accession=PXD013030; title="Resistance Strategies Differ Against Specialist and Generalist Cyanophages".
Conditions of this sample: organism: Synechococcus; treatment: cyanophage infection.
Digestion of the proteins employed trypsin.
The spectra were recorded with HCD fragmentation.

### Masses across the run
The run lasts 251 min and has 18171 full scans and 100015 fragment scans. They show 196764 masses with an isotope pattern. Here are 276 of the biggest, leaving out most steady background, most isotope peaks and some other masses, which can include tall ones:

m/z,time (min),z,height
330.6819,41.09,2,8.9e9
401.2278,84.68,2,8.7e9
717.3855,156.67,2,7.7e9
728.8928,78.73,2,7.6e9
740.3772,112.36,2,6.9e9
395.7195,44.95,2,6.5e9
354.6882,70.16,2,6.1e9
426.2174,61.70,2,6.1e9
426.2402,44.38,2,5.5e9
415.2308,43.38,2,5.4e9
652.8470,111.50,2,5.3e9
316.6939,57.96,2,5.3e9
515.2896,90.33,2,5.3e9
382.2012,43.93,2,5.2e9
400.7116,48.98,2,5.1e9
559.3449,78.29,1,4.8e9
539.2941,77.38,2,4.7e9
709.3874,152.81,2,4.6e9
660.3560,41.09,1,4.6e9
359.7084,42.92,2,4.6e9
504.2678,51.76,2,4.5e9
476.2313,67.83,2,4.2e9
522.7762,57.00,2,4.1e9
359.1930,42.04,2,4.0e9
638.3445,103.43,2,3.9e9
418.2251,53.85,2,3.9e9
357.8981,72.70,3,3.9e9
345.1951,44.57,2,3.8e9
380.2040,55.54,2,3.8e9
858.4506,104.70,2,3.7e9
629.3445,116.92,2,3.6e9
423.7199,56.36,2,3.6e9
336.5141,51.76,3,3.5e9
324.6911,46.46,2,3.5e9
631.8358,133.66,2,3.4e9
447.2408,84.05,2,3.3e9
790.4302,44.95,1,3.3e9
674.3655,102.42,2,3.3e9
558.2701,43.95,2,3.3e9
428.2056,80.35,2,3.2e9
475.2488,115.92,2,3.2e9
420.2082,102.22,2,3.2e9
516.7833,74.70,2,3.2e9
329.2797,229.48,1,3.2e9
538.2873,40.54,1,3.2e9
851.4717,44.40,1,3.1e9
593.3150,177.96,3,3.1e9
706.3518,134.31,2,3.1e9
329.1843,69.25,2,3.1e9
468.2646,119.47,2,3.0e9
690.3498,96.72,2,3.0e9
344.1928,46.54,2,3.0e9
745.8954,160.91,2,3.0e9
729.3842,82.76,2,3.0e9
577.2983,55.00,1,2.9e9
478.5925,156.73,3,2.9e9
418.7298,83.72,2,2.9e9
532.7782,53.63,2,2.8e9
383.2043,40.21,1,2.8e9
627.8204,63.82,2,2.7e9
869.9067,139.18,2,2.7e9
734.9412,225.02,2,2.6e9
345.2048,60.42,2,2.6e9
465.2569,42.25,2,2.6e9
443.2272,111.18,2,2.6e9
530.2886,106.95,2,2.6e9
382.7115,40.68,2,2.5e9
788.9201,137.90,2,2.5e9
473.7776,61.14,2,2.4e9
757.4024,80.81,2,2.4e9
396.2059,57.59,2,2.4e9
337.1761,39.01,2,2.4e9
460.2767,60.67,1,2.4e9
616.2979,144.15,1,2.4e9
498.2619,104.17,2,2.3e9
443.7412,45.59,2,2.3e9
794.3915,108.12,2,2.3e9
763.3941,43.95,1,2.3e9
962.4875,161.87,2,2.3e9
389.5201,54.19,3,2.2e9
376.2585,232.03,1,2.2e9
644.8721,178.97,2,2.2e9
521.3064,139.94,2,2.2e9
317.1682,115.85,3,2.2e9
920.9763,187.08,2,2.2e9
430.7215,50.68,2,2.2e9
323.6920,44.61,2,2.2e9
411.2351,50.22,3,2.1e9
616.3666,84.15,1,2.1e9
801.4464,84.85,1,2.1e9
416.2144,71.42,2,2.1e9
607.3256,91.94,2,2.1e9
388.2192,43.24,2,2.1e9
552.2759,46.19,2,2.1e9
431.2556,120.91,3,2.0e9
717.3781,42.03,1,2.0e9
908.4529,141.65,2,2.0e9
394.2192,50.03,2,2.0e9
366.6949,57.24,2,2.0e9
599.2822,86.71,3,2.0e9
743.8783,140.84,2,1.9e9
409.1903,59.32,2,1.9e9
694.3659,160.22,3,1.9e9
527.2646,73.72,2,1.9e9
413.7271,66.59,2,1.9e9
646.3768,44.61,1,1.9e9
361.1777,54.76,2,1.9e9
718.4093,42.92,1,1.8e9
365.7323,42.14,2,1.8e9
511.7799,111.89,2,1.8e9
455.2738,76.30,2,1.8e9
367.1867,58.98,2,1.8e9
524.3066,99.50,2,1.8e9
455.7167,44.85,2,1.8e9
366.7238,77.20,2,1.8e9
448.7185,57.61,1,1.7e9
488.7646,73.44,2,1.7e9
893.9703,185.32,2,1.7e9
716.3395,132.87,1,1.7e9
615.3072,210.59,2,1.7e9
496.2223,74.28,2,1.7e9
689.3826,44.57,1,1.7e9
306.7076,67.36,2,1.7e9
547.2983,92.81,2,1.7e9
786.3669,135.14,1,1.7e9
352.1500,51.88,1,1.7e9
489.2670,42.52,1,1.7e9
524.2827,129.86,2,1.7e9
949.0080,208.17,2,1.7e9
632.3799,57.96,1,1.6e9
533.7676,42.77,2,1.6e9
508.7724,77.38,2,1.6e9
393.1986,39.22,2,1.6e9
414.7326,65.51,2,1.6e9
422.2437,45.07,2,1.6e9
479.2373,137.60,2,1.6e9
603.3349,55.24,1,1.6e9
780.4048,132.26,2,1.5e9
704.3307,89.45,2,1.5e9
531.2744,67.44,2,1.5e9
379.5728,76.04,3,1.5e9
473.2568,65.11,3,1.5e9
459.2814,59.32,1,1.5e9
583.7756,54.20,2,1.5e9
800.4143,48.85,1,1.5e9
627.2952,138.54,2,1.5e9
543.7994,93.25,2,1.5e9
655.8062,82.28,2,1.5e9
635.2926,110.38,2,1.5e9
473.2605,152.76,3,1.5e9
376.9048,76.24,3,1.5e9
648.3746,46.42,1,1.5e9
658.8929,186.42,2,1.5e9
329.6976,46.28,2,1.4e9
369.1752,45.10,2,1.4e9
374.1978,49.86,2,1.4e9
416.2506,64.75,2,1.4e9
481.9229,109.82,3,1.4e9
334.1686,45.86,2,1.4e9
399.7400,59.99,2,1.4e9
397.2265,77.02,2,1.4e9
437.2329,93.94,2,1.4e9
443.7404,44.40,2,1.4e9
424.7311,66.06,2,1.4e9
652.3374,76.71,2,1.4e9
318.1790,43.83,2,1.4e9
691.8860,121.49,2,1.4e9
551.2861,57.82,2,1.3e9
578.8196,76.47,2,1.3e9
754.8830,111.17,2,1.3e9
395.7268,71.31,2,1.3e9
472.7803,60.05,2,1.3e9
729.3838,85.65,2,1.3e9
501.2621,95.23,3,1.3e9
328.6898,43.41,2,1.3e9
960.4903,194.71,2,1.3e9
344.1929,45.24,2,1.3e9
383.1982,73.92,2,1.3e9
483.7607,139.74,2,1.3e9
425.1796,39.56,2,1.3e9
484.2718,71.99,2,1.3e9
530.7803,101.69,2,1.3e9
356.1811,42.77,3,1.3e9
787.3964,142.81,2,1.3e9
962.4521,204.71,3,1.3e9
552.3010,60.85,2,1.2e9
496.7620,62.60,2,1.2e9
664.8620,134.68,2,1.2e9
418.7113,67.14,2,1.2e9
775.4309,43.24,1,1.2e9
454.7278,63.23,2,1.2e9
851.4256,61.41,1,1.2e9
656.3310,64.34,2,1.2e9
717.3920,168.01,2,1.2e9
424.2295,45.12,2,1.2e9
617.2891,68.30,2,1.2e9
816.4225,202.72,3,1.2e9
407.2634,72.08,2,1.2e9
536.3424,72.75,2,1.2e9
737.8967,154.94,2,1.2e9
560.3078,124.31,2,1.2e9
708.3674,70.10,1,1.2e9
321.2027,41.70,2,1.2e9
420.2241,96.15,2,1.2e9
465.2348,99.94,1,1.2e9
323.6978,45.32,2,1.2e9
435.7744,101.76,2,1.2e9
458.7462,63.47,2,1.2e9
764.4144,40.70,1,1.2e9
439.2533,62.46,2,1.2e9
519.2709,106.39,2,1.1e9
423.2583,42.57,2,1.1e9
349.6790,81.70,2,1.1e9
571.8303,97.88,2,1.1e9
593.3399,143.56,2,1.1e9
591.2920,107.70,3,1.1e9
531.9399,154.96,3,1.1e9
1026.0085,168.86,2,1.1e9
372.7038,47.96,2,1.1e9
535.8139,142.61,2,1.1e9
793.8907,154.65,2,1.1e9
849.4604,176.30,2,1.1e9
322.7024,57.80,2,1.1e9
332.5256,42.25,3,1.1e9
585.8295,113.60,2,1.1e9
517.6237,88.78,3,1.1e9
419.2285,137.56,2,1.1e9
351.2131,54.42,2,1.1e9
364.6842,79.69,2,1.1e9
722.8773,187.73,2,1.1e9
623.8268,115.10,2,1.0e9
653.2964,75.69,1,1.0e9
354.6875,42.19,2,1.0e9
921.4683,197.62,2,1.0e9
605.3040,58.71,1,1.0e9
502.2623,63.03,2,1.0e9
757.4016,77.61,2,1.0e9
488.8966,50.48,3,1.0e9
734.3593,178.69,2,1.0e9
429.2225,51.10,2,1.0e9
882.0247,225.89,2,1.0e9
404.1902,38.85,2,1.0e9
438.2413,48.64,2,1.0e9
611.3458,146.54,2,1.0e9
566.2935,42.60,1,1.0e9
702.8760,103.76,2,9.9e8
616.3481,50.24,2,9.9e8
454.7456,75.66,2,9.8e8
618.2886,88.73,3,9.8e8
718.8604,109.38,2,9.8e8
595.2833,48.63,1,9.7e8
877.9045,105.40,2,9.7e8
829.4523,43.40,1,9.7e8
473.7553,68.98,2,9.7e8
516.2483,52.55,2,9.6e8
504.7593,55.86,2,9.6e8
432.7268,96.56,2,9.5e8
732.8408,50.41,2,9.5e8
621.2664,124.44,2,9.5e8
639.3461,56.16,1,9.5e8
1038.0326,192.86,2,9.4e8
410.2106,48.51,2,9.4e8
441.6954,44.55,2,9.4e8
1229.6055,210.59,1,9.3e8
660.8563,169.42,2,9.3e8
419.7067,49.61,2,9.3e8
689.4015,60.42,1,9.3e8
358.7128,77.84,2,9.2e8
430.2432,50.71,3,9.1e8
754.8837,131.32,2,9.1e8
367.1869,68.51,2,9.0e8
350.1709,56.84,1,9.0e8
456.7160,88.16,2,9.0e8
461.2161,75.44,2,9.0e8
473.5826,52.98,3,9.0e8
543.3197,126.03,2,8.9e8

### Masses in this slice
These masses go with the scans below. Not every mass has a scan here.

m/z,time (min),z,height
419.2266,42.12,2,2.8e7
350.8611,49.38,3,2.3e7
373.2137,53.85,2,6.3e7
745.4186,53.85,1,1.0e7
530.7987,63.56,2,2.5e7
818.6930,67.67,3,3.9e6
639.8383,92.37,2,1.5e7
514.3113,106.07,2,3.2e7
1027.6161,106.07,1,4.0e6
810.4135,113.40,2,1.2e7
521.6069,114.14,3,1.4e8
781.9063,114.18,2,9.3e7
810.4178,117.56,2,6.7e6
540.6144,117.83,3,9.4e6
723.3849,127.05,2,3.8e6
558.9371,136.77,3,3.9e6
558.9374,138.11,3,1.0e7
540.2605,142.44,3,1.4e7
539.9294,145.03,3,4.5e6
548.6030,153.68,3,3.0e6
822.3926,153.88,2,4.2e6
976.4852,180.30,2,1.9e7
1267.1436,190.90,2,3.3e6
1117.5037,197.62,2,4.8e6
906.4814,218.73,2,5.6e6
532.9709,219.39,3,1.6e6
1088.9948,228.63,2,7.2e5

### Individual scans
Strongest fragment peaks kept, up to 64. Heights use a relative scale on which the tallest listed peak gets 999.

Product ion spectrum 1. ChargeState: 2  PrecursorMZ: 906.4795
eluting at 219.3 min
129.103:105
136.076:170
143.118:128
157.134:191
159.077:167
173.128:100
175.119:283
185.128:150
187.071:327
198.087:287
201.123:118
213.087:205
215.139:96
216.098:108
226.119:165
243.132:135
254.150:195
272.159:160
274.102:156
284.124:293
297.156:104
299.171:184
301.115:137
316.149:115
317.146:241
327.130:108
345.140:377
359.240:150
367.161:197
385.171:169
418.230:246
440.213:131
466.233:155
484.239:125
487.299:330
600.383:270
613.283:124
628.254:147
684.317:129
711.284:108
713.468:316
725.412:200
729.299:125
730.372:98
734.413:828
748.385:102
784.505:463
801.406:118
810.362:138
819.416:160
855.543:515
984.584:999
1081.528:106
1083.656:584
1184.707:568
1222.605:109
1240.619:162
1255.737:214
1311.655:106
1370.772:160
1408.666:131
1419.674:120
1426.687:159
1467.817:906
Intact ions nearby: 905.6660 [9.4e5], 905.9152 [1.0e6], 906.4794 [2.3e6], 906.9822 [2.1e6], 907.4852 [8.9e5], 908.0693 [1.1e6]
Top candidate: ASGEPDATVEAALIQALR
Match probability: 99%
Identified fragments: 175.119: y1 +R, 359.240: y3 +AL, 487.299: y4 +Q, 600.383: y5 +I, 713.468: y6 +L, 784.505: y7 +A, 855.543: y8 +A, 984.584: y9 +E, 1083.656: y10 +V, 1184.707: y11 +T, 1255.737: y12 +A, 1370.772: y13 +D, 1467.817: y14 +P, 734.413: y14²⁺, 159.077: b2 +AS, 216.098: b3 +G, 345.140: b4 +E, 628.254: b7 +PDA, 729.299: b8 +T, 725.412: y14-H2O²⁺, 198.087: b3-H2O, 327.130: b4-H2O, 810.362: b9-H2O, 317.146: a4, 157.134: int(AL-CO), 173.128: int(TV-CO), 185.128: int(AL), 187.071: int(GE), 201.123: int(TV), 213.087: int(PD), 254.150: int(ATV-H2O), 272.159: int(ATV), 274.102: int(SGE), 284.124: int(GEP), 385.171: int(PDAT), 484.239: int(PDATV), 613.283: int(PDATVE)

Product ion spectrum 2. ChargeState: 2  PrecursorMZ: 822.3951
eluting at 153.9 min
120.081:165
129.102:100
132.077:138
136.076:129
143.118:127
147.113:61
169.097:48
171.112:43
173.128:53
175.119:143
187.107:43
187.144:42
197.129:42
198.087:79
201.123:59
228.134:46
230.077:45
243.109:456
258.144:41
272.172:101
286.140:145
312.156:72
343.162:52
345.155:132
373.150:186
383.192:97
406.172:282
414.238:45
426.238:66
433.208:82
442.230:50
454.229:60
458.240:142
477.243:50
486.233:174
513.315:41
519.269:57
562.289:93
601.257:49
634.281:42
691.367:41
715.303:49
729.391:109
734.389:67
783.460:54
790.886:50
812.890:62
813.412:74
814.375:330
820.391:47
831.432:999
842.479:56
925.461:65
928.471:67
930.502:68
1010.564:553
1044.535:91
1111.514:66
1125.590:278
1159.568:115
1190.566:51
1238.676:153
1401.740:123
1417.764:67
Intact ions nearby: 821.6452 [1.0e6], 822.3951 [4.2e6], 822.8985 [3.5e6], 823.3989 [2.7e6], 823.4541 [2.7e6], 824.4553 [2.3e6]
Top candidate: [Delta:H(2)C(2)]-LGDAAFDGHLNFNAR
Match probability: 35%
Alternative assignments: other (65%)
Identified fragments: 175.119: y1 +R, 734.389: y6, 928.471: y8 +GH, 1190.566: y10 +FD, 197.129: b2 +[Delta:H(2)C(2)]-LG, 312.156: b3 +D, 383.192: b4 +A, 454.229: b5 +A, 634.281: b12-NH3²⁺, 120.081: imm F

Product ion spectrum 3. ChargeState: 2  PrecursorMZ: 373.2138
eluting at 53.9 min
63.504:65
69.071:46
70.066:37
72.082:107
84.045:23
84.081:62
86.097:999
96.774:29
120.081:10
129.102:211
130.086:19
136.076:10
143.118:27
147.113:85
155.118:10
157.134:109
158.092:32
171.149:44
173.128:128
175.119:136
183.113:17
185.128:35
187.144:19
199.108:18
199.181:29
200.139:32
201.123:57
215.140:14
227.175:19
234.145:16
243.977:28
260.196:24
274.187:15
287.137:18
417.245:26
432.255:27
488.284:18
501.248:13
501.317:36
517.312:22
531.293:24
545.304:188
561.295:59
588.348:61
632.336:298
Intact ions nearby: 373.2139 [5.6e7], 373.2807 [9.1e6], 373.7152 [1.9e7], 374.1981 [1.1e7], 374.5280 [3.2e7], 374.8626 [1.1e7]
Top candidate: ISGALER
Match probability: 98%
Identified fragments: 175.119: y1 +R, 417.245: y3 +LE, 488.284: y4 +A, 545.304: y5 +G, 632.336: y6 +S, 201.123: b2 +IS, 158.092: y1-NH3, 287.137: y2-NH3, 183.113: b2-H2O, 173.128: a2, 157.134: int(AL-CO), 185.128: int(AL), 84.045: imm E-H2O, 86.097: imm L/I

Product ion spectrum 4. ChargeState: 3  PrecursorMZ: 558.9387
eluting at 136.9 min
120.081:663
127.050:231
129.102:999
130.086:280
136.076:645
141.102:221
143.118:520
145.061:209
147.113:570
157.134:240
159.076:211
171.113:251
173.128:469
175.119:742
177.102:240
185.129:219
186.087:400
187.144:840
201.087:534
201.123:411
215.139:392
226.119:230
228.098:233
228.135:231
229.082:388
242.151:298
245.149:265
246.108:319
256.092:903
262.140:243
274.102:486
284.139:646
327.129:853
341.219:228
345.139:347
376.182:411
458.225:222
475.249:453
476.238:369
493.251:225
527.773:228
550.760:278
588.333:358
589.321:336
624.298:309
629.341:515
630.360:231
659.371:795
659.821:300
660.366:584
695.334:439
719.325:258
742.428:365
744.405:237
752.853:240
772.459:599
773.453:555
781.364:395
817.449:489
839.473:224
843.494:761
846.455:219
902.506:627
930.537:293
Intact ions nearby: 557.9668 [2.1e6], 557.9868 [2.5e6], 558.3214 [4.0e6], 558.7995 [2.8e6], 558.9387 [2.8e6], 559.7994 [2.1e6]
Top candidate: LGDAAFDGH[Carbamidomethyl]LNFNAR
Match probability: 65%
Alternative assignments: other (35%)
Identified fragments: 175.119: y1 +R, 493.251: y8²⁺, 550.760: y9²⁺ +D, 624.298: y10²⁺ +F, 659.821: y11²⁺ +A, 695.334: y12²⁺ +A, 752.853: y13²⁺ +D, 781.364: y14²⁺ +G, 171.113: b2 +LG, 143.118: a2, 120.081: imm F

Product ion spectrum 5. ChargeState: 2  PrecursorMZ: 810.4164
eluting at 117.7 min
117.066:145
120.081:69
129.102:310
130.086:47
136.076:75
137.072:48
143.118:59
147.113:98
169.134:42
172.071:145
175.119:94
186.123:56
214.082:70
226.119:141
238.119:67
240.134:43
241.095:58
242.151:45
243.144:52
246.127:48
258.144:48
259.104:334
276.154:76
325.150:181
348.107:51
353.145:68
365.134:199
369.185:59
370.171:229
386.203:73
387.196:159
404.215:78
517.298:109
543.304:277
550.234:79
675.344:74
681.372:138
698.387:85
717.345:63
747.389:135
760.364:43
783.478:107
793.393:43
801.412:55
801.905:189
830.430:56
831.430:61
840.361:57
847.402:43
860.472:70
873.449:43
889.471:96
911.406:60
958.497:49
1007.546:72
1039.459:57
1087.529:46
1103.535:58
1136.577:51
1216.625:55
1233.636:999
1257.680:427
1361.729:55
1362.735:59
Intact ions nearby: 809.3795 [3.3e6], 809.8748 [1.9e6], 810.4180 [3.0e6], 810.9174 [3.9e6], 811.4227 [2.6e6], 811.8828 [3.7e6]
Top candidate: [Carbamidomethyl]-SNKPEFITEIQEK
Match probability: 65%
Alternative assignments: other (35%)
Identified fragments: 147.113: y1 +K, 276.154: y2 +E, 404.215: y3 +Q, 517.298: y4 +I, 747.389: y6 +TE, 860.472: y7 +I, 1007.546: y8 +F, 1136.577: y9 +E, 1233.636: y10 +P, 1361.729: y11 +K, 681.372: y11²⁺, 259.104: b2 +[Carbamidomethyl]-SN, 387.196: b3 +K, 760.364: b6 +PEF, 873.449: b7 +I, 1103.535: b9 +TE, 1216.625: b10 +I, 129.102: y1-H2O, 130.086: y1-NH3, 258.144: y2-H2O, 386.203: y3-H2O, 241.095: b2-H2O, 369.185: b3-H2O, 370.171: b3-NH3, 117.066: a1, 801.412: p-H2O²⁺, 801.905: p-NH3²⁺, 242.151: int(IQ), 243.144: int(NK), 717.345: int(PEFITE), 120.081: imm F, 1362.735: y11+i

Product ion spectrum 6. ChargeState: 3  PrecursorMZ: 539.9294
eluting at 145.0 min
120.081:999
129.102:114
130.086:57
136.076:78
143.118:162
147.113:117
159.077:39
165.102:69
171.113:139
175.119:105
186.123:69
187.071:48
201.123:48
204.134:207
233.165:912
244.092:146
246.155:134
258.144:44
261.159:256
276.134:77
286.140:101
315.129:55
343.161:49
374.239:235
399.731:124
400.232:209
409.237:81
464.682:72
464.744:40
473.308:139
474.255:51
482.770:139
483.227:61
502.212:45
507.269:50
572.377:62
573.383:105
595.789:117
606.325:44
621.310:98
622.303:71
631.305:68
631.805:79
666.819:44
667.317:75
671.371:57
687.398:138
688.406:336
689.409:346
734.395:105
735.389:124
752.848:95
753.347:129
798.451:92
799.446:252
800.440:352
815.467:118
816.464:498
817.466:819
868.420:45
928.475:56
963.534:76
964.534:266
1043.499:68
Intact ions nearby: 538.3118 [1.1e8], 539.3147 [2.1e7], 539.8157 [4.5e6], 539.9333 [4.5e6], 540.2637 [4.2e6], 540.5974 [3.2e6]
Top candidate: LGDAAFDGHLNFNAR
Match probability: 99%
Identified fragments: 175.119: y1 +R, 246.155: y2 +A, 507.269: y4 +FN, 621.310: y5 +N, 734.395: y6 +L, 928.475: y8 +GH, 464.744: y8²⁺, 1043.499: y9 +D, 595.789: y10²⁺ +F, 631.305: y11²⁺ +A, 666.819: y12²⁺ +A, 483.227: y13³⁺ +D, 752.848: y14²⁺ +G, 171.113: b2 +LG, 286.140: b3 +D, 622.303: y11-H2O²⁺, 143.118: a2, 258.144: a3, 244.092: int(GDA), 315.129: int(GDAA), 120.081: imm F, 631.805: y11²⁺+i, 753.347: y14²⁺+i

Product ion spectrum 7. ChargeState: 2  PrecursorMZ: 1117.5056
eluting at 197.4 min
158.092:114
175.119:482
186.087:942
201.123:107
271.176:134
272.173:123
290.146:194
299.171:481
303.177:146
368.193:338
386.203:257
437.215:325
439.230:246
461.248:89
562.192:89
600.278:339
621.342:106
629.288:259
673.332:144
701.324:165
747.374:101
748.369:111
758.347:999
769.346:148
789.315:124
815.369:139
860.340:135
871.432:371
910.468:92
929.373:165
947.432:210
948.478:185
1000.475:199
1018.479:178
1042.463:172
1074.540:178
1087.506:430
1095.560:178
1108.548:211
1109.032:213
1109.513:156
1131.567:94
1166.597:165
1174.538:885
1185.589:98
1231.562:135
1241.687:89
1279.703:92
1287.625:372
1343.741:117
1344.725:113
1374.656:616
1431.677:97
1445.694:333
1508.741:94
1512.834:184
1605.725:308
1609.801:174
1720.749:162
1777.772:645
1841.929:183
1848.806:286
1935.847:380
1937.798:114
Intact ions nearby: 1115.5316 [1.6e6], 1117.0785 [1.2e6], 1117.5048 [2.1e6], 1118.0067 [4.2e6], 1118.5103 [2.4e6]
Top candidate: [Carbamidomethyl]-AGISAGDC[Carbamidomethyl]ASLSSEIGTYFDR
Match probability: 70%
Alternative assignments: other (30%)
Identified fragments: 175.119: y1 +R, 290.146: y2 +D, 437.215: y3 +F, 600.278: y4 +Y, 701.324: y5 +T, 758.347: y6 +G, 871.432: y7 +I, 1000.475: y8 +E, 1087.506: y9 +S, 1174.538: y10 +S, 1287.625: y11 +L, 1374.656: y12 +S, 1445.694: y13 +A, 1605.725: y14 +C[Carbamidomethyl], 1720.749: y15 +D, 1777.772: y16 +G, 1848.806: y17 +A, 1935.847: y18 +S, 186.087: b2 +[Carbamidomethyl]-AG, 299.171: b3 +I, 386.203: b4 +S, 629.288: b7 +AGD, 789.315: b8 +C[Carbamidomethyl], 368.193: b4-H2O, 439.230: b5-H2O, 929.373: b10-H2O, 1042.463: b11-H2O, 158.092: a2, 271.176: a3, 201.123: int(IS)

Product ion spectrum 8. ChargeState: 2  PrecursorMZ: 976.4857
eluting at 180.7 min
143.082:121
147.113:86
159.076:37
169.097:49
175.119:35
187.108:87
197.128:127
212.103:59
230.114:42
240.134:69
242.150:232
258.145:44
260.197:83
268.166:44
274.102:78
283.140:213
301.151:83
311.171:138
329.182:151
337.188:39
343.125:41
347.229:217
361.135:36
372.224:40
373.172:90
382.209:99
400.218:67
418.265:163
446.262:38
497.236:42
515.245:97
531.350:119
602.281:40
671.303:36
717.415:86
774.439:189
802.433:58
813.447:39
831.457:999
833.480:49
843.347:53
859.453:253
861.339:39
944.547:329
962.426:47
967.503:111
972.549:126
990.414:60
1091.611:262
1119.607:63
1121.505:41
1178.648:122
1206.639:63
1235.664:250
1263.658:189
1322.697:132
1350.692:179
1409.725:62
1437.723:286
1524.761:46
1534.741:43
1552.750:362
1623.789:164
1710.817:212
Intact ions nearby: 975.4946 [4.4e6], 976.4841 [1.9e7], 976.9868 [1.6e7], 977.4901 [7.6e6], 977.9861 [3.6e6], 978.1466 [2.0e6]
Top candidate: not identified

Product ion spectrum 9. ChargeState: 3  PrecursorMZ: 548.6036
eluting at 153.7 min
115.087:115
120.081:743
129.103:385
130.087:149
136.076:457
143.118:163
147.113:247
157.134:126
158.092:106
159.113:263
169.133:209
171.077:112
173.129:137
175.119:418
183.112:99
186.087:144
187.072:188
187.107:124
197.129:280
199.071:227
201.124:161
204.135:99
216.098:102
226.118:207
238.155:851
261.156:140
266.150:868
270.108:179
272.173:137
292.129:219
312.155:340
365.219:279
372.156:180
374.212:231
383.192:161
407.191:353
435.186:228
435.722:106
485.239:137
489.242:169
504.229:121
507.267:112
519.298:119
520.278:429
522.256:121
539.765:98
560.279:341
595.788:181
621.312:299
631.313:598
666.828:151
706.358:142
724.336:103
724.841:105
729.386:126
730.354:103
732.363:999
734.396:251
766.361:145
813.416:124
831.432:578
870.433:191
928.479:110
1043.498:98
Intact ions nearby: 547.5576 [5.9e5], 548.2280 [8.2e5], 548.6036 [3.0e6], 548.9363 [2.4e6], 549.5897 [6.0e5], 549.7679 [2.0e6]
Against scan 6, the neutral mass is about 26.02 Da heavier. The peaks in common include that scan's y4, y5, y6, y8, y9, y10²⁺, y11²⁺ and y12²⁺. Shifted by that mass: scan 6's b2 to 197.129, b3 to 312.155.
Top candidate: [Delta:H(2)C(2)]-LGDAAFDGHLNFNAR
Match probability: 85%
Alternative assignments: other (15%)
Identified fragments: 175.119: y1 +R, 507.267: y4 +FNA, 621.312: y5 +N, 734.396: y6 +L, 928.479: y8 +GH, 1043.498: y9 +D, 522.256: y9²⁺, 595.788: y10²⁺ +F, 631.313: y11²⁺ +A, 666.828: y12²⁺ +A, 724.336: y13²⁺ +D, 197.129: b2 +[Delta:H(2)C(2)]-LG, 312.155: b3 +D, 383.192: b4 +A, 158.092: y1-NH3, 169.133: a2, 120.081: imm F, 724.841: y13²⁺+i

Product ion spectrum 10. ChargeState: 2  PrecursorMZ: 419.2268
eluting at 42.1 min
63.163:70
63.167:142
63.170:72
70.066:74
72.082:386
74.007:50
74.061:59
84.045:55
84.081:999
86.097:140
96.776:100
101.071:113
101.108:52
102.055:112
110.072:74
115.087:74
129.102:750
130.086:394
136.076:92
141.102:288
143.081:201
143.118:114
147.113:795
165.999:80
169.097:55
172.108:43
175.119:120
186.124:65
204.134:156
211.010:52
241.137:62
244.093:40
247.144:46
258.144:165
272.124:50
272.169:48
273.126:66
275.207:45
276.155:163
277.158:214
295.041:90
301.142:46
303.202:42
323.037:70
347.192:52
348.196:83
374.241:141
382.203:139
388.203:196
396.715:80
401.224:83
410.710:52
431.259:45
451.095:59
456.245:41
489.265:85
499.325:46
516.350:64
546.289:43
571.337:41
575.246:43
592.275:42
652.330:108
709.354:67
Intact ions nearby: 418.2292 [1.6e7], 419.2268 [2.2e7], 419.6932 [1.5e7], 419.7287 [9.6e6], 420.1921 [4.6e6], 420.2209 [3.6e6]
Top candidate: [Carbamidomethyl]-KYDAGVK
Match probability: 60%
Alternative assignments: K[Carbamidomethyl]YDAGVK (15%); other (25%)
Positional isomers that this scan does not fully resolve.
Identified fragments (top candidate): 147.113: y1 +K, 303.202: y3 +GV, 374.241: y4 +A, 489.265: y5 +D, 652.330: y6 +Y, 186.124: b1 +[Carbamidomethyl]-K, 592.275: b5, 129.102: y1-H2O, 130.086: y1-NH3, 575.246: b5-NH3, 410.710: p-NH3²⁺, 244.093: int(DAG), 72.082: imm V, 84.081: imm K-NH3, 101.108: imm K, 136.076: imm Y

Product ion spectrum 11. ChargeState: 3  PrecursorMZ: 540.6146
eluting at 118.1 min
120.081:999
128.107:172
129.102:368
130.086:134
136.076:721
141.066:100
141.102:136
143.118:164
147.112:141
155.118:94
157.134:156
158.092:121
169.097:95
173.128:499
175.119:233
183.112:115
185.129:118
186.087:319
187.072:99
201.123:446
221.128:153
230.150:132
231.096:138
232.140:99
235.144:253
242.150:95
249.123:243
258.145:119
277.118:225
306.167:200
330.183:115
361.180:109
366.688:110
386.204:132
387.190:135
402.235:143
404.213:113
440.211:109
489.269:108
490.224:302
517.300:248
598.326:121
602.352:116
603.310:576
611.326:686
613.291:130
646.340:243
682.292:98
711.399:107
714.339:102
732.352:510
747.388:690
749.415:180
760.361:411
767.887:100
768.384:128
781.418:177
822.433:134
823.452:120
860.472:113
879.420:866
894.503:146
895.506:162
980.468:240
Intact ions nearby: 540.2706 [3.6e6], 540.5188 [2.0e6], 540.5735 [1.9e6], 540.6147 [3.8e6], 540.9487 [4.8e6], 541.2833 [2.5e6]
Top candidate: [Carbamidomethyl]-SNKPEFITEIQEK
Match probability: 35%
Alternative assignments: SNKPE[Carbamidomethyl]FITEIQEK (30%); SNK[Carbamidomethyl]PEFITEIQEK (5%); other (30%)
Positional isomers that this scan does not fully resolve.
Identified fragments (top candidate): 147.112: y1 +K, 404.213: y3 +QE, 517.300: y4 +I, 646.340: y5 +E, 747.388: y6 +T, 860.472: y7 +I, 613.291: b5, 760.361: b6 +F, 129.102: y1-H2O, 130.086: y1-NH3, 258.145: y2-H2O, 386.204: y3-H2O, 387.190: y3-NH3, 120.081: imm F

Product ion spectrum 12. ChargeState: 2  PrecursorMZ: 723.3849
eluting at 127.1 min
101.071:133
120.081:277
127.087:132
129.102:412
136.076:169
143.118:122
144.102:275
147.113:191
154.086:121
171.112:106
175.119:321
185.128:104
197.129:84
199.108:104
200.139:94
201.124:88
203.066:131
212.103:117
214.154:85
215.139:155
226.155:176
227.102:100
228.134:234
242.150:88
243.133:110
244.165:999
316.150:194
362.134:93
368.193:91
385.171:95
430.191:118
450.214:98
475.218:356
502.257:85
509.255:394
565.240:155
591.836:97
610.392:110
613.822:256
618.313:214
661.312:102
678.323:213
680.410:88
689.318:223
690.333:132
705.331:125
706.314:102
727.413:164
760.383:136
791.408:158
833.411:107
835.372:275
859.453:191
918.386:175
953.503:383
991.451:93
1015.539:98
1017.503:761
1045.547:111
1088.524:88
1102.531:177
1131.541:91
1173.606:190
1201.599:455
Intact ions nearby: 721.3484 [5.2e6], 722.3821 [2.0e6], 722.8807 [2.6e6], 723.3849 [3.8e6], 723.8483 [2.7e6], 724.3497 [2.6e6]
Top candidate: FDGFRPDPVAVPK at M+1
Match probability: 80%
Alternative assignments: other (20%)
Identified fragments: 147.113: y1 +K, 244.165: y2 +P, 610.392: y6, 591.836: y11²⁺, 835.372: b7, 1102.531: b10 +PVA, 1201.599: b11 +V, 129.102: y1-H2O, 226.155: y2-H2O, 1173.606: a11, 120.081: imm F

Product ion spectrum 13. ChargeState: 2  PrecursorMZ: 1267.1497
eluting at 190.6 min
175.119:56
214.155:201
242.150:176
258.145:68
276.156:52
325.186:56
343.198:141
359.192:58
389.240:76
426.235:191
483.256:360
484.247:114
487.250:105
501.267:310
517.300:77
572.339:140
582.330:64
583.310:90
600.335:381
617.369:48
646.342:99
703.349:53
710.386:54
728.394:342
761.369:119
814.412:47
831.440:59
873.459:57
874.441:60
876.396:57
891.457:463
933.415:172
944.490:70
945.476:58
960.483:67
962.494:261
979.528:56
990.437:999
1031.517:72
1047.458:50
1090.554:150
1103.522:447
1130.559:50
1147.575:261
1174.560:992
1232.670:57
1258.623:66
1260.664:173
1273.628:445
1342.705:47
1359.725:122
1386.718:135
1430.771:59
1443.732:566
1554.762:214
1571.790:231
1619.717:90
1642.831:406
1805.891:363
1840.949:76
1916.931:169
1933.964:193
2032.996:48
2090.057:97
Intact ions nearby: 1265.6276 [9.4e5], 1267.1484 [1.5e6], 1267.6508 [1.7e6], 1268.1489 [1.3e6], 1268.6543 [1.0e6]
Top candidate: [Carbamidomethyl]-ALTTGVQYAQGLVALGGDDEQLEK
Match probability: 55%
Alternative assignments: other (45%)
Identified fragments: 276.156: y2 +EK, 389.240: y3 +L, 517.300: y4 +Q, 646.342: y5 +E, 761.369: y6 +D, 876.396: y7 +D, 933.415: y8 +G, 990.437: y9 +G, 1103.522: y10 +L, 1174.560: y11 +A, 1273.628: y12 +V, 1386.718: y13 +L, 1443.732: y14 +G, 1571.790: y15 +Q, 1642.831: y16 +A, 1805.891: y17 +Y, 1933.964: y18 +Q, 2090.057: y20 +GV, 242.150: b2 +[Carbamidomethyl]-AL, 343.198: b3 +T, 501.267: b5 +TG, 600.335: b6 +V, 728.394: b7 +Q, 891.457: b8 +Y, 962.494: b9 +A, 1090.554: b10 +Q, 1147.575: b11 +G, 1260.664: b12 +L, 1359.725: b13 +V, 1430.771: b14 +A, 258.145: y2-H2O, 1554.762: y15-NH3, 1916.931: y18-NH3, 325.186: b3-H2O, 426.235: b4-H2O, 483.256: b5-H2O, 582.330: b6-H2O, 710.386: b7-H2O, 944.490: b9-H2O, 945.476: b9-NH3, 1342.705: b13-NH3, 214.155: a2, 572.339: a6, 1232.670: a12, 1258.623: p-NH3²⁺, 359.192: int(TTGV)

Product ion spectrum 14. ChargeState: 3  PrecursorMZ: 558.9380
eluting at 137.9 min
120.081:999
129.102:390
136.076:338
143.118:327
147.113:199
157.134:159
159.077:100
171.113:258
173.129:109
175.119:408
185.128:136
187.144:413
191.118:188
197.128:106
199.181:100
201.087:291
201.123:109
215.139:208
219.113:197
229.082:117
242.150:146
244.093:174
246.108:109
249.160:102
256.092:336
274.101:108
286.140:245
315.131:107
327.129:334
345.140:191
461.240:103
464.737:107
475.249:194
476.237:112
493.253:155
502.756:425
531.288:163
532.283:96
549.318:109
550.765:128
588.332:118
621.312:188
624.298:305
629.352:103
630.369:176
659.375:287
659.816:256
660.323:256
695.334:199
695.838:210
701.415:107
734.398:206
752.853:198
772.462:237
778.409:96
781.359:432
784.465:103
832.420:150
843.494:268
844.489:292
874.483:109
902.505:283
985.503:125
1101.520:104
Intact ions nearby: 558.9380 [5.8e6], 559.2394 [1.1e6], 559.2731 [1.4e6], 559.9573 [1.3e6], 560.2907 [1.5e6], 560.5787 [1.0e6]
Relative to scan 6, this peptide measures about 57.03 Da heavier. Shared peaks include that scan's b2, b3, y1, y5 and y6. Moved by the same mass, divided by the ion's charge: that scan's y8 to 985.503, y8²⁺ to 493.253, y10²⁺ to 624.298, y11²⁺ to 659.816, y12²⁺ to 695.334.
Top candidate: LGDAAFDGH[Carbamidomethyl]LNFNAR
Match probability: 90%
Identified fragments: 175.119: y1 +R, 621.312: y5, 734.398: y6 +L, 464.737: y7²⁺ +H[Carbamidomethyl], 985.503: y8 +G, 493.253: y8²⁺, 550.765: y9²⁺ +D, 624.298: y10²⁺ +F, 659.816: y11²⁺ +A, 695.334: y12²⁺ +A, 752.853: y13²⁺ +D, 781.359: y14²⁺ +G, 171.113: b2 +LG, 286.140: b3 +D, 143.118: a2, 244.093: int(GDA), 315.131: int(GDAA), 120.081: imm F, 660.323: y11²⁺+i, 695.838: y12²⁺+i

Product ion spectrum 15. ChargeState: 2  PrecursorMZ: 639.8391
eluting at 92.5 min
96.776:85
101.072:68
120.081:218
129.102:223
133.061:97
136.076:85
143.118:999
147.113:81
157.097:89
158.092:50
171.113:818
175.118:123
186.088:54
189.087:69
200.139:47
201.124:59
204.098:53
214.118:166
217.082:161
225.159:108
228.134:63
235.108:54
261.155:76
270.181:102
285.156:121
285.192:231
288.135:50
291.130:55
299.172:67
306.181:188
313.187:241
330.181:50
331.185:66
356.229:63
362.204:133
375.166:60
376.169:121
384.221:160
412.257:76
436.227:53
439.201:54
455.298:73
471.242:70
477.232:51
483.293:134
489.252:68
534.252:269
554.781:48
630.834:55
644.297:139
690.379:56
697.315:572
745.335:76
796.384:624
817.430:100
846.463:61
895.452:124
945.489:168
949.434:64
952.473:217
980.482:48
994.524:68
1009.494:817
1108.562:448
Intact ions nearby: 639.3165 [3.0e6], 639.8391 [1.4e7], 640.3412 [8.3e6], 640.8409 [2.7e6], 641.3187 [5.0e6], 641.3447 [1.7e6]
Top candidate: AVVGGVVYGDTNK
Match probability: 99%
Identified fragments: 147.113: y1 +K, 261.155: y2 +N, 362.204: y3 +T, 477.232: y4 +D, 534.252: y5 +G, 697.315: y6 +Y, 796.384: y7 +V, 895.452: y8 +V, 952.473: y9 +G, 1009.494: y10 +G, 1108.562: y11 +V, 554.781: y11²⁺, 171.113: b2 +AV, 270.181: b3 +V, 384.221: b5 +GG, 483.293: b6 +V, 129.102: y1-H2O, 143.118: a2, 356.229: a5, 455.298: a6, 630.834: p-H2O²⁺, 157.097: int(VG), 189.087: int(DT-CO), 214.118: int(VGG), 217.082: int(DT), 313.187: int(VVGG), 136.076: imm Y

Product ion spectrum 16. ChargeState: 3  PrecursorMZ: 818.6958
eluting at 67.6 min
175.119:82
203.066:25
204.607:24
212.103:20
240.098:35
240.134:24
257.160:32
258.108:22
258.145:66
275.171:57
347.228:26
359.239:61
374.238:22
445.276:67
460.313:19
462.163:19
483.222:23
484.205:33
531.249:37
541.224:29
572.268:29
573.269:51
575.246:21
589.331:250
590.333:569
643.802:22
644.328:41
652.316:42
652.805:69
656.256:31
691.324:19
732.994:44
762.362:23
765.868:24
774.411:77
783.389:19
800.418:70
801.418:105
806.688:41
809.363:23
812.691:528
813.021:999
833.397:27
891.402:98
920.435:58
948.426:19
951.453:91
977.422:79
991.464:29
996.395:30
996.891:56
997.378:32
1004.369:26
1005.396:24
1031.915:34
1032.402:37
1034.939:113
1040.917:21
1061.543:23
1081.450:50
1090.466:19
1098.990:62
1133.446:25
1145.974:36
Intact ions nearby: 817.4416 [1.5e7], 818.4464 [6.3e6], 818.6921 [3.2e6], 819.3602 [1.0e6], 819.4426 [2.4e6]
Top candidate: QEKDGDFSEDQSRDEQDAVQK
Match probability: 90%
Identified fragments: 275.171: y2 +QK, 374.238: y3 +V, 445.276: y4 +A, 652.316: y11²⁺, 891.402: y15²⁺, 977.422: y17²⁺ +GD, 1034.939: y18²⁺ +D, 1098.990: y19²⁺ +K, 732.994: y19³⁺, 258.108: b2 +QE, 1005.396: b17²⁺, 1040.917: b18²⁺ +A, 1090.466: b19²⁺ +V, 257.160: y2-H2O, 258.145: y2-NH3, 643.802: y11-NH3²⁺, 809.363: y14-NH3²⁺, 240.098: b2-H2O, 483.222: b4-H2O, 484.205: b4-NH3, 541.224: b5-NH3, 656.256: b6-NH3, 1133.446: b10-H2O, 996.395: b17-H2O²⁺, 996.891: b17-NH3²⁺, 1031.915: b18-H2O²⁺, 1032.402: b18-NH3²⁺, 1081.450: b19-H2O²⁺, 1145.974: b20-NH3²⁺, 812.691: p-H2O³⁺, 813.021: p-NH3³⁺

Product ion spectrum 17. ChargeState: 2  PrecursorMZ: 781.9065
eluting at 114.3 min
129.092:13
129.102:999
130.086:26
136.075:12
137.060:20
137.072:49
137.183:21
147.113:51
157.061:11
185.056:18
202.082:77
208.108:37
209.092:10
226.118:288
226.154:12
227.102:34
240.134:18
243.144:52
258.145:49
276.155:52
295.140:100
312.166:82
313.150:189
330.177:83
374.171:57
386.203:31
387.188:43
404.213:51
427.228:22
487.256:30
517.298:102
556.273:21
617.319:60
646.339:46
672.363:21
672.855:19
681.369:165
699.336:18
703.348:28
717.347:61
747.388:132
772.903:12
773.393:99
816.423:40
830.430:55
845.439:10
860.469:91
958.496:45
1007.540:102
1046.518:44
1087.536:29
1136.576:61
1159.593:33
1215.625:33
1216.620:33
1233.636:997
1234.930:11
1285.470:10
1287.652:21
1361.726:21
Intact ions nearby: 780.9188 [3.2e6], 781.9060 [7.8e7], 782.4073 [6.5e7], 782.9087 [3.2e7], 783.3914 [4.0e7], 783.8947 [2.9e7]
Top candidate: SNKPEFITEIQEK
Match probability: 99%
Identified fragments: 147.113: y1 +K, 276.155: y2 +E, 404.213: y3 +Q, 517.298: y4 +I, 646.339: y5 +E, 747.388: y6 +T, 860.469: y7 +I, 1007.540: y8 +F, 1136.576: y9 +E, 1233.636: y10 +P, 617.319: y10²⁺, 1361.726: y11 +K, 681.369: y11²⁺, 202.082: b2 +SN, 330.177: b3 +K, 427.228: b4 +P, 556.273: b5 +E, 703.348: b6 +F, 816.423: b7 +I, 1046.518: b9 +TE, 1159.593: b10 +I, 1287.652: b11 +Q, 129.102: y1-H2O, 130.086: y1-NH3, 258.145: y2-H2O, 386.203: y3-H2O, 387.188: y3-NH3, 1215.625: y10-H2O, 1216.620: y10-NH3, 672.363: y11-H2O²⁺, 672.855: y11-NH3²⁺, 185.056: b2-NH3, 312.166: b3-H2O, 313.150: b3-NH3, 772.903: p-H2O²⁺, 773.393: p-NH3²⁺, 209.092: int(PE-H2O), 226.154: int(KP), 227.102: int(PE), 243.144: int(NK), 374.171: int(PEF), 487.256: int(PEFI), 717.347: int(PEFITE)

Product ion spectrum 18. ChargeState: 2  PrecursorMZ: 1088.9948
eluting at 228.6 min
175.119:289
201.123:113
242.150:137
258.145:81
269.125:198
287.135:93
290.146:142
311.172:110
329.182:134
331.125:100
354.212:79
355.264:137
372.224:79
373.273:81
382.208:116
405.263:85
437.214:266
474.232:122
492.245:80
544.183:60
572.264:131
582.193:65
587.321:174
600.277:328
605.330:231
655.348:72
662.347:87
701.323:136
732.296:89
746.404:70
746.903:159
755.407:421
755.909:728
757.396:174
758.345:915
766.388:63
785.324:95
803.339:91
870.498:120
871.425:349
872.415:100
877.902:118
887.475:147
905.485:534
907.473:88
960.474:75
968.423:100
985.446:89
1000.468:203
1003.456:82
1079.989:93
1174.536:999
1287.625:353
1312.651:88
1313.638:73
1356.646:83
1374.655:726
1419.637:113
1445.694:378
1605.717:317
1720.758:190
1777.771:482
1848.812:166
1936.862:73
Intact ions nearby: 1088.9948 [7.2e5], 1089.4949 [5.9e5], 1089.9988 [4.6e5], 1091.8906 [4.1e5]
Top candidate: AGISAGDC[Carbamidomethyl]ASLSSEIGTYFDR
Match probability: 99%
Identified fragments: 175.119: y1 +R, 290.146: y2 +D, 437.214: y3 +F, 600.277: y4 +Y, 701.323: y5 +T, 758.345: y6 +G, 871.425: y7 +I, 1000.468: y8 +E, 1174.536: y10 +SS, 1287.625: y11 +L, 1374.655: y12 +S, 1445.694: y13 +A, 1605.717: y14 +C[Carbamidomethyl], 1720.758: y15 +D, 1777.771: y16 +G, 1848.812: y17 +A, 968.423: y18²⁺ +S, 242.150: b3 +AGI, 329.182: b4 +S, 572.264: b7 +AGD, 732.296: b8 +C[Carbamidomethyl], 803.339: b9 +A, 1003.456: b11 +SL, 1419.637: b15, 1356.646: y12-H2O, 311.172: b4-H2O, 382.208: b5-H2O, 785.324: b9-H2O, 985.446: b11-H2O, 1079.989: p-H2O²⁺, 201.123: int(IS), 258.145: int(GIS), 331.125: int(SAGD)

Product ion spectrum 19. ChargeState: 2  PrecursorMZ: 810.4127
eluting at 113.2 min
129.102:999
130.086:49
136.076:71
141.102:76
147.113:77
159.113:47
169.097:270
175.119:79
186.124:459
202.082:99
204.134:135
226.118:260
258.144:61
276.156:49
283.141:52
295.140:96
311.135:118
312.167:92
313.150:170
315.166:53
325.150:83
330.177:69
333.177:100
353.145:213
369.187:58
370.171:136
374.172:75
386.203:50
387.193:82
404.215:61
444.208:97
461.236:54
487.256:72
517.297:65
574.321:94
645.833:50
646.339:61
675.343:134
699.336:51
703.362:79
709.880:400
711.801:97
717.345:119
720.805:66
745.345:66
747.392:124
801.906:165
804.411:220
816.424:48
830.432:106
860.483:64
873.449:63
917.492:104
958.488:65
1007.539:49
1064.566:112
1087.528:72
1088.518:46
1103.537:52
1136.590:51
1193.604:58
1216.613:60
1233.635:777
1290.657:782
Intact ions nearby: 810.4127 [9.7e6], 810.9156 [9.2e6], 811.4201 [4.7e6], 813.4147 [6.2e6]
Top candidate: SNKPEFITE[Carbamidomethyl]IQEK
Match probability: 30%
Alternative assignments: SNKPE[Carbamidomethyl]FITEIQEK (5%); other (65%)
Positional isomers that this scan does not fully resolve.
Identified fragments (top candidate): 147.113: y1 +K, 276.156: y2 +E, 404.215: y3 +Q, 517.297: y4 +I, 703.362: y5 +E[Carbamidomethyl], 804.411: y6 +T, 917.492: y7 +I, 1064.566: y8 +F, 1193.604: y9 +E, 1290.657: y10 +P, 645.833: y10²⁺, 709.880: y11²⁺ +K, 202.082: b2 +SN, 330.177: b3 +K, 816.424: b7, 1103.537: b9 +TE[Carbamidomethyl], 1216.613: b10 +I, 129.102: y1-H2O, 130.086: y1-NH3, 258.144: y2-H2O, 386.203: y3-H2O, 312.167: b3-H2O, 313.150: b3-NH3, 801.906: p-NH3²⁺, 374.172: int(PEF), 487.256: int(PEFI), 646.339: y10²⁺+i

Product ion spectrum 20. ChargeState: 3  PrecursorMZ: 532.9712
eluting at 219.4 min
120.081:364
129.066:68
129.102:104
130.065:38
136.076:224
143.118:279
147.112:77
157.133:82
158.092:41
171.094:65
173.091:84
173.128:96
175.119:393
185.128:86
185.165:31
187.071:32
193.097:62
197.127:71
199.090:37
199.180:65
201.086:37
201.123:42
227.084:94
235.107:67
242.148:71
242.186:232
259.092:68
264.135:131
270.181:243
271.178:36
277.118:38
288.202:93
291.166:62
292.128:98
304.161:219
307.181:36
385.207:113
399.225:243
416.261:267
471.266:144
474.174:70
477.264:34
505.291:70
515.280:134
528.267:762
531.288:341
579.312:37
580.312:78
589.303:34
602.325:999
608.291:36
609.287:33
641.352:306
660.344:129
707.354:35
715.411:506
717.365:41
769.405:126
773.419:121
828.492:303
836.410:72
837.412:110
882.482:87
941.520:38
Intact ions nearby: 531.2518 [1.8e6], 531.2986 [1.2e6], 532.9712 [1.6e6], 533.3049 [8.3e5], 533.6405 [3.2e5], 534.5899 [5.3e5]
Top candidate: [Carbamidomethyl]-IVEEIQLLADQLR
Match probability: 75%
Alternative assignments: other (25%)
Identified fragments: 175.119: y1 +R, 288.202: y2 +L, 416.261: y3 +Q, 531.288: y4 +D, 602.325: y5 +A, 715.411: y6 +L, 828.492: y7 +L, 270.181: b2 +[Carbamidomethyl]-IV, 399.225: b3 +E, 528.267: b4 +E, 641.352: b5 +I, 769.405: b6 +Q, 882.482: b7 +L, 158.092: y1-NH3, 271.178: y2-NH3, 143.118: a1, 242.186: a2, 157.133: int(LA-CO), 185.128: int(LA), 187.071: int(AD), 242.148: int(IQ), 259.092: int(EE)

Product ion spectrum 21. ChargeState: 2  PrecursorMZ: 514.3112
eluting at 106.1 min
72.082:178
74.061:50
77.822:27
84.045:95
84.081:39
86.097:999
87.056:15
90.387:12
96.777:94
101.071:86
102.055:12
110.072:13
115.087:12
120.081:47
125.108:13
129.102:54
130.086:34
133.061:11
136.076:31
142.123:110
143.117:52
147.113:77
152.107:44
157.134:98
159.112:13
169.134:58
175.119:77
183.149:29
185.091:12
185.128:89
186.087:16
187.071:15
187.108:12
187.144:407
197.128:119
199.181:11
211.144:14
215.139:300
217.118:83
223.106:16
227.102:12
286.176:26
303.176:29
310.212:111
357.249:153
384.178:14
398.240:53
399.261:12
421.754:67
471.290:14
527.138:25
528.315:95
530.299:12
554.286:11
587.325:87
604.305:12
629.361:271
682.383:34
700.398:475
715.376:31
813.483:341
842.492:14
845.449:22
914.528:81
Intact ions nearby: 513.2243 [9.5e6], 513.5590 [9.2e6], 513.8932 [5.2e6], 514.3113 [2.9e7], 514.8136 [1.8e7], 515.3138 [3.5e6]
Top candidate: LTIATGNPIK
Match probability: 99%
Identified fragments: 147.113: y1 +K, 357.249: y3 +PI, 471.290: y4 +N, 528.315: y5 +G, 629.361: y6 +T, 700.398: y7 +A, 813.483: y8 +I, 914.528: y9 +T, 215.139: b2 +LT, 399.261: b4 +IA, 129.102: y1-H2O, 130.086: y1-NH3, 682.383: y7-H2O, 398.240: y8-H2O²⁺, 197.128: b2-H2O, 310.212: b3-H2O, 187.144: a2, 157.134: int(IA-CO), 183.149: int(PI-CO), 185.128: int(IA), 211.144: int(PI), 286.176: int(TIA), 74.061: imm T, 84.081: imm K-NH3, 86.097: imm L/I, 87.056: imm N

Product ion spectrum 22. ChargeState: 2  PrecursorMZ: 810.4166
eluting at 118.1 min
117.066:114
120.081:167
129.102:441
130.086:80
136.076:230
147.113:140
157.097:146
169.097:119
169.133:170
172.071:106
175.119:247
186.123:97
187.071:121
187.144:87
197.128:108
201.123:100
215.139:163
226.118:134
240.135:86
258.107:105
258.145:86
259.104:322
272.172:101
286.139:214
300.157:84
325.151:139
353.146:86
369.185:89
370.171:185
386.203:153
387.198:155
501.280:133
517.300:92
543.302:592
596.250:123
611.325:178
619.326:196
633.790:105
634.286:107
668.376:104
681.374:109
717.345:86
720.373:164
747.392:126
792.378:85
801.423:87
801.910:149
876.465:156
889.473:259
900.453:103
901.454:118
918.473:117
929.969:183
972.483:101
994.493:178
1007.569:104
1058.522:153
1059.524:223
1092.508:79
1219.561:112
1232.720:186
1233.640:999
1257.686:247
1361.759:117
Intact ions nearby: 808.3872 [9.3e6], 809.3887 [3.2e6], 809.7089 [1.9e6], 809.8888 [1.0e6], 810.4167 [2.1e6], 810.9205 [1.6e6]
Top candidate: [Carbamidomethyl]-SNKPEFITEIQEK
Match probability: 35%
Alternative assignments: other (65%)
Identified fragments: 147.113: y1 +K, 517.300: y4 +IQE, 747.392: y6 +TE, 1233.640: y10, 681.374: y11²⁺ +K, 259.104: b2 +[Carbamidomethyl]-SN, 387.198: b3 +K, 129.102: y1-H2O, 130.086: y1-NH3, 258.145: y2-H2O, 386.203: y3-H2O, 369.185: b3-H2O, 370.171: b3-NH3, 117.066: a1, 801.423: p-H2O²⁺, 801.910: p-NH3²⁺, 717.345: int(PEFITE), 120.081: imm F

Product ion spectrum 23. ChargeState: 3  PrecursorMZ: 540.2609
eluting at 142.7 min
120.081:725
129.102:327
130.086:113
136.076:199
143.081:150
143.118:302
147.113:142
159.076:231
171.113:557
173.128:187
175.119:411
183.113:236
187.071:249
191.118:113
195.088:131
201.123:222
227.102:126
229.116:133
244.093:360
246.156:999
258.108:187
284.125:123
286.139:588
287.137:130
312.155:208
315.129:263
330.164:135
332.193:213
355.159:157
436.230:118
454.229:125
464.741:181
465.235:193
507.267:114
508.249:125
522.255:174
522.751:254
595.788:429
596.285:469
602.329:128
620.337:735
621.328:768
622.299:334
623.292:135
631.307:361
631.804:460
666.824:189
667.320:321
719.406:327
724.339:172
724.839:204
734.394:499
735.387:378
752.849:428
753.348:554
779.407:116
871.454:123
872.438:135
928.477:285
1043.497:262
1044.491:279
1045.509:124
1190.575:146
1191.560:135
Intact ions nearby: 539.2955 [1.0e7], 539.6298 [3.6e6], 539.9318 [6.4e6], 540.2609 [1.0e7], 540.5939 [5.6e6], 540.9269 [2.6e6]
Relative to scan 6, the neutral mass is about 0.99 Da heavier. The peaks in common include scan 6's b2, b3, y1 and y2. Shifted by that mass, divided by the ion's charge: that scan's y5 to 622.299, y6 to 735.387, y8²⁺ to 465.235, y9 to 1044.491, y10²⁺ to 596.285.
Top candidate: LGDAAFDGHLNFN[Deamidated]AR
Match probability: 85%
Alternative assignments: LGDAAFDGHLN[Deamidated]FNAR (10%)
Positional isomers that this scan does not fully resolve.
Identified fragments (top candidate): 175.119: y1 +R, 246.156: y2 +A, 508.249: y4 +FN[Deamidated], 622.299: y5 +N, 735.387: y6 +L, 872.438: y7 +H, 465.235: y8²⁺ +G, 1044.491: y9 +D, 522.751: y9²⁺, 1191.560: y10 +F, 596.285: y10²⁺, 631.804: y11²⁺ +A, 667.320: y12²⁺ +A, 724.839: y13²⁺ +D, 753.348: y14²⁺ +G, 171.113: b2 +LG, 286.139: b3 +D, 623.292: y11-NH3²⁺, 143.118: a2, 143.081: int(AA), 159.076: int(DA-CO), 187.071: int(DA), 195.088: int(GH), 244.093: int(GDA), 258.108: int(DAA), 315.129: int(GDAA), 120.081: imm F

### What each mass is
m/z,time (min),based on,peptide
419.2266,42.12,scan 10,[Carbamidomethyl]-KYDAGVK (uncertain)
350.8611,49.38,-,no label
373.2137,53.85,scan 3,ISGALER
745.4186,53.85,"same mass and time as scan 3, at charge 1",ISGALER
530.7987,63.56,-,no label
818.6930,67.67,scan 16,QEKDGDFSEDQSRDEQDAVQK
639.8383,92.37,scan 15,AVVGGVVYGDTNK
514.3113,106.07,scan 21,LTIATGNPIK
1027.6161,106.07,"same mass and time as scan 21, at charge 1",LTIATGNPIK
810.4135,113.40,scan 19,SNKPEFITE[Carbamidomethyl]IQEK (only a guess)
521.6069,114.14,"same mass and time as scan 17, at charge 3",SNKPEFITEIQEK
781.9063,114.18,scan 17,SNKPEFITEIQEK
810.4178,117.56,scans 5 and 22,[Carbamidomethyl]-SNKPEFITEIQEK (uncertain)
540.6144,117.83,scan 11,[Carbamidomethyl]-SNKPEFITEIQEK (only a guess)
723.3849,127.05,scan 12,FDGFRPDPVAVPK at M+1 (uncertain)
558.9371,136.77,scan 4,LGDAAFDGH[Carbamidomethyl]LNFNAR (uncertain)
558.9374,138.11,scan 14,LGDAAFDGH[Carbamidomethyl]LNFNAR
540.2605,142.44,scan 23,LGDAAFDGHLNFN[Deamidated]AR (site uncertain)
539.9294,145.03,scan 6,LGDAAFDGHLNFNAR
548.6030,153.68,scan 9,[Delta:H(2)C(2)]-LGDAAFDGHLNFNAR
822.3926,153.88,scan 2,[Delta:H(2)C(2)]-LGDAAFDGHLNFNAR (only a guess)
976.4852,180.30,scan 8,no label
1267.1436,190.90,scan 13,[Carbamidomethyl]-ALTTGVQYAQGLVALGGDDEQLEK (uncertain)
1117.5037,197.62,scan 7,[Carbamidomethyl]-AGISAGDC[Carbamidomethyl]ASLSSEIGTYFDR (uncertain)
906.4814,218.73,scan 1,ASGEPDATVEAALIQALR
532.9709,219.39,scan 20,[Carbamidomethyl]-IVEEIQLLADQLR (uncertain)
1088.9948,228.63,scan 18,AGISAGDC[Carbamidomethyl]ASLSSEIGTYFDR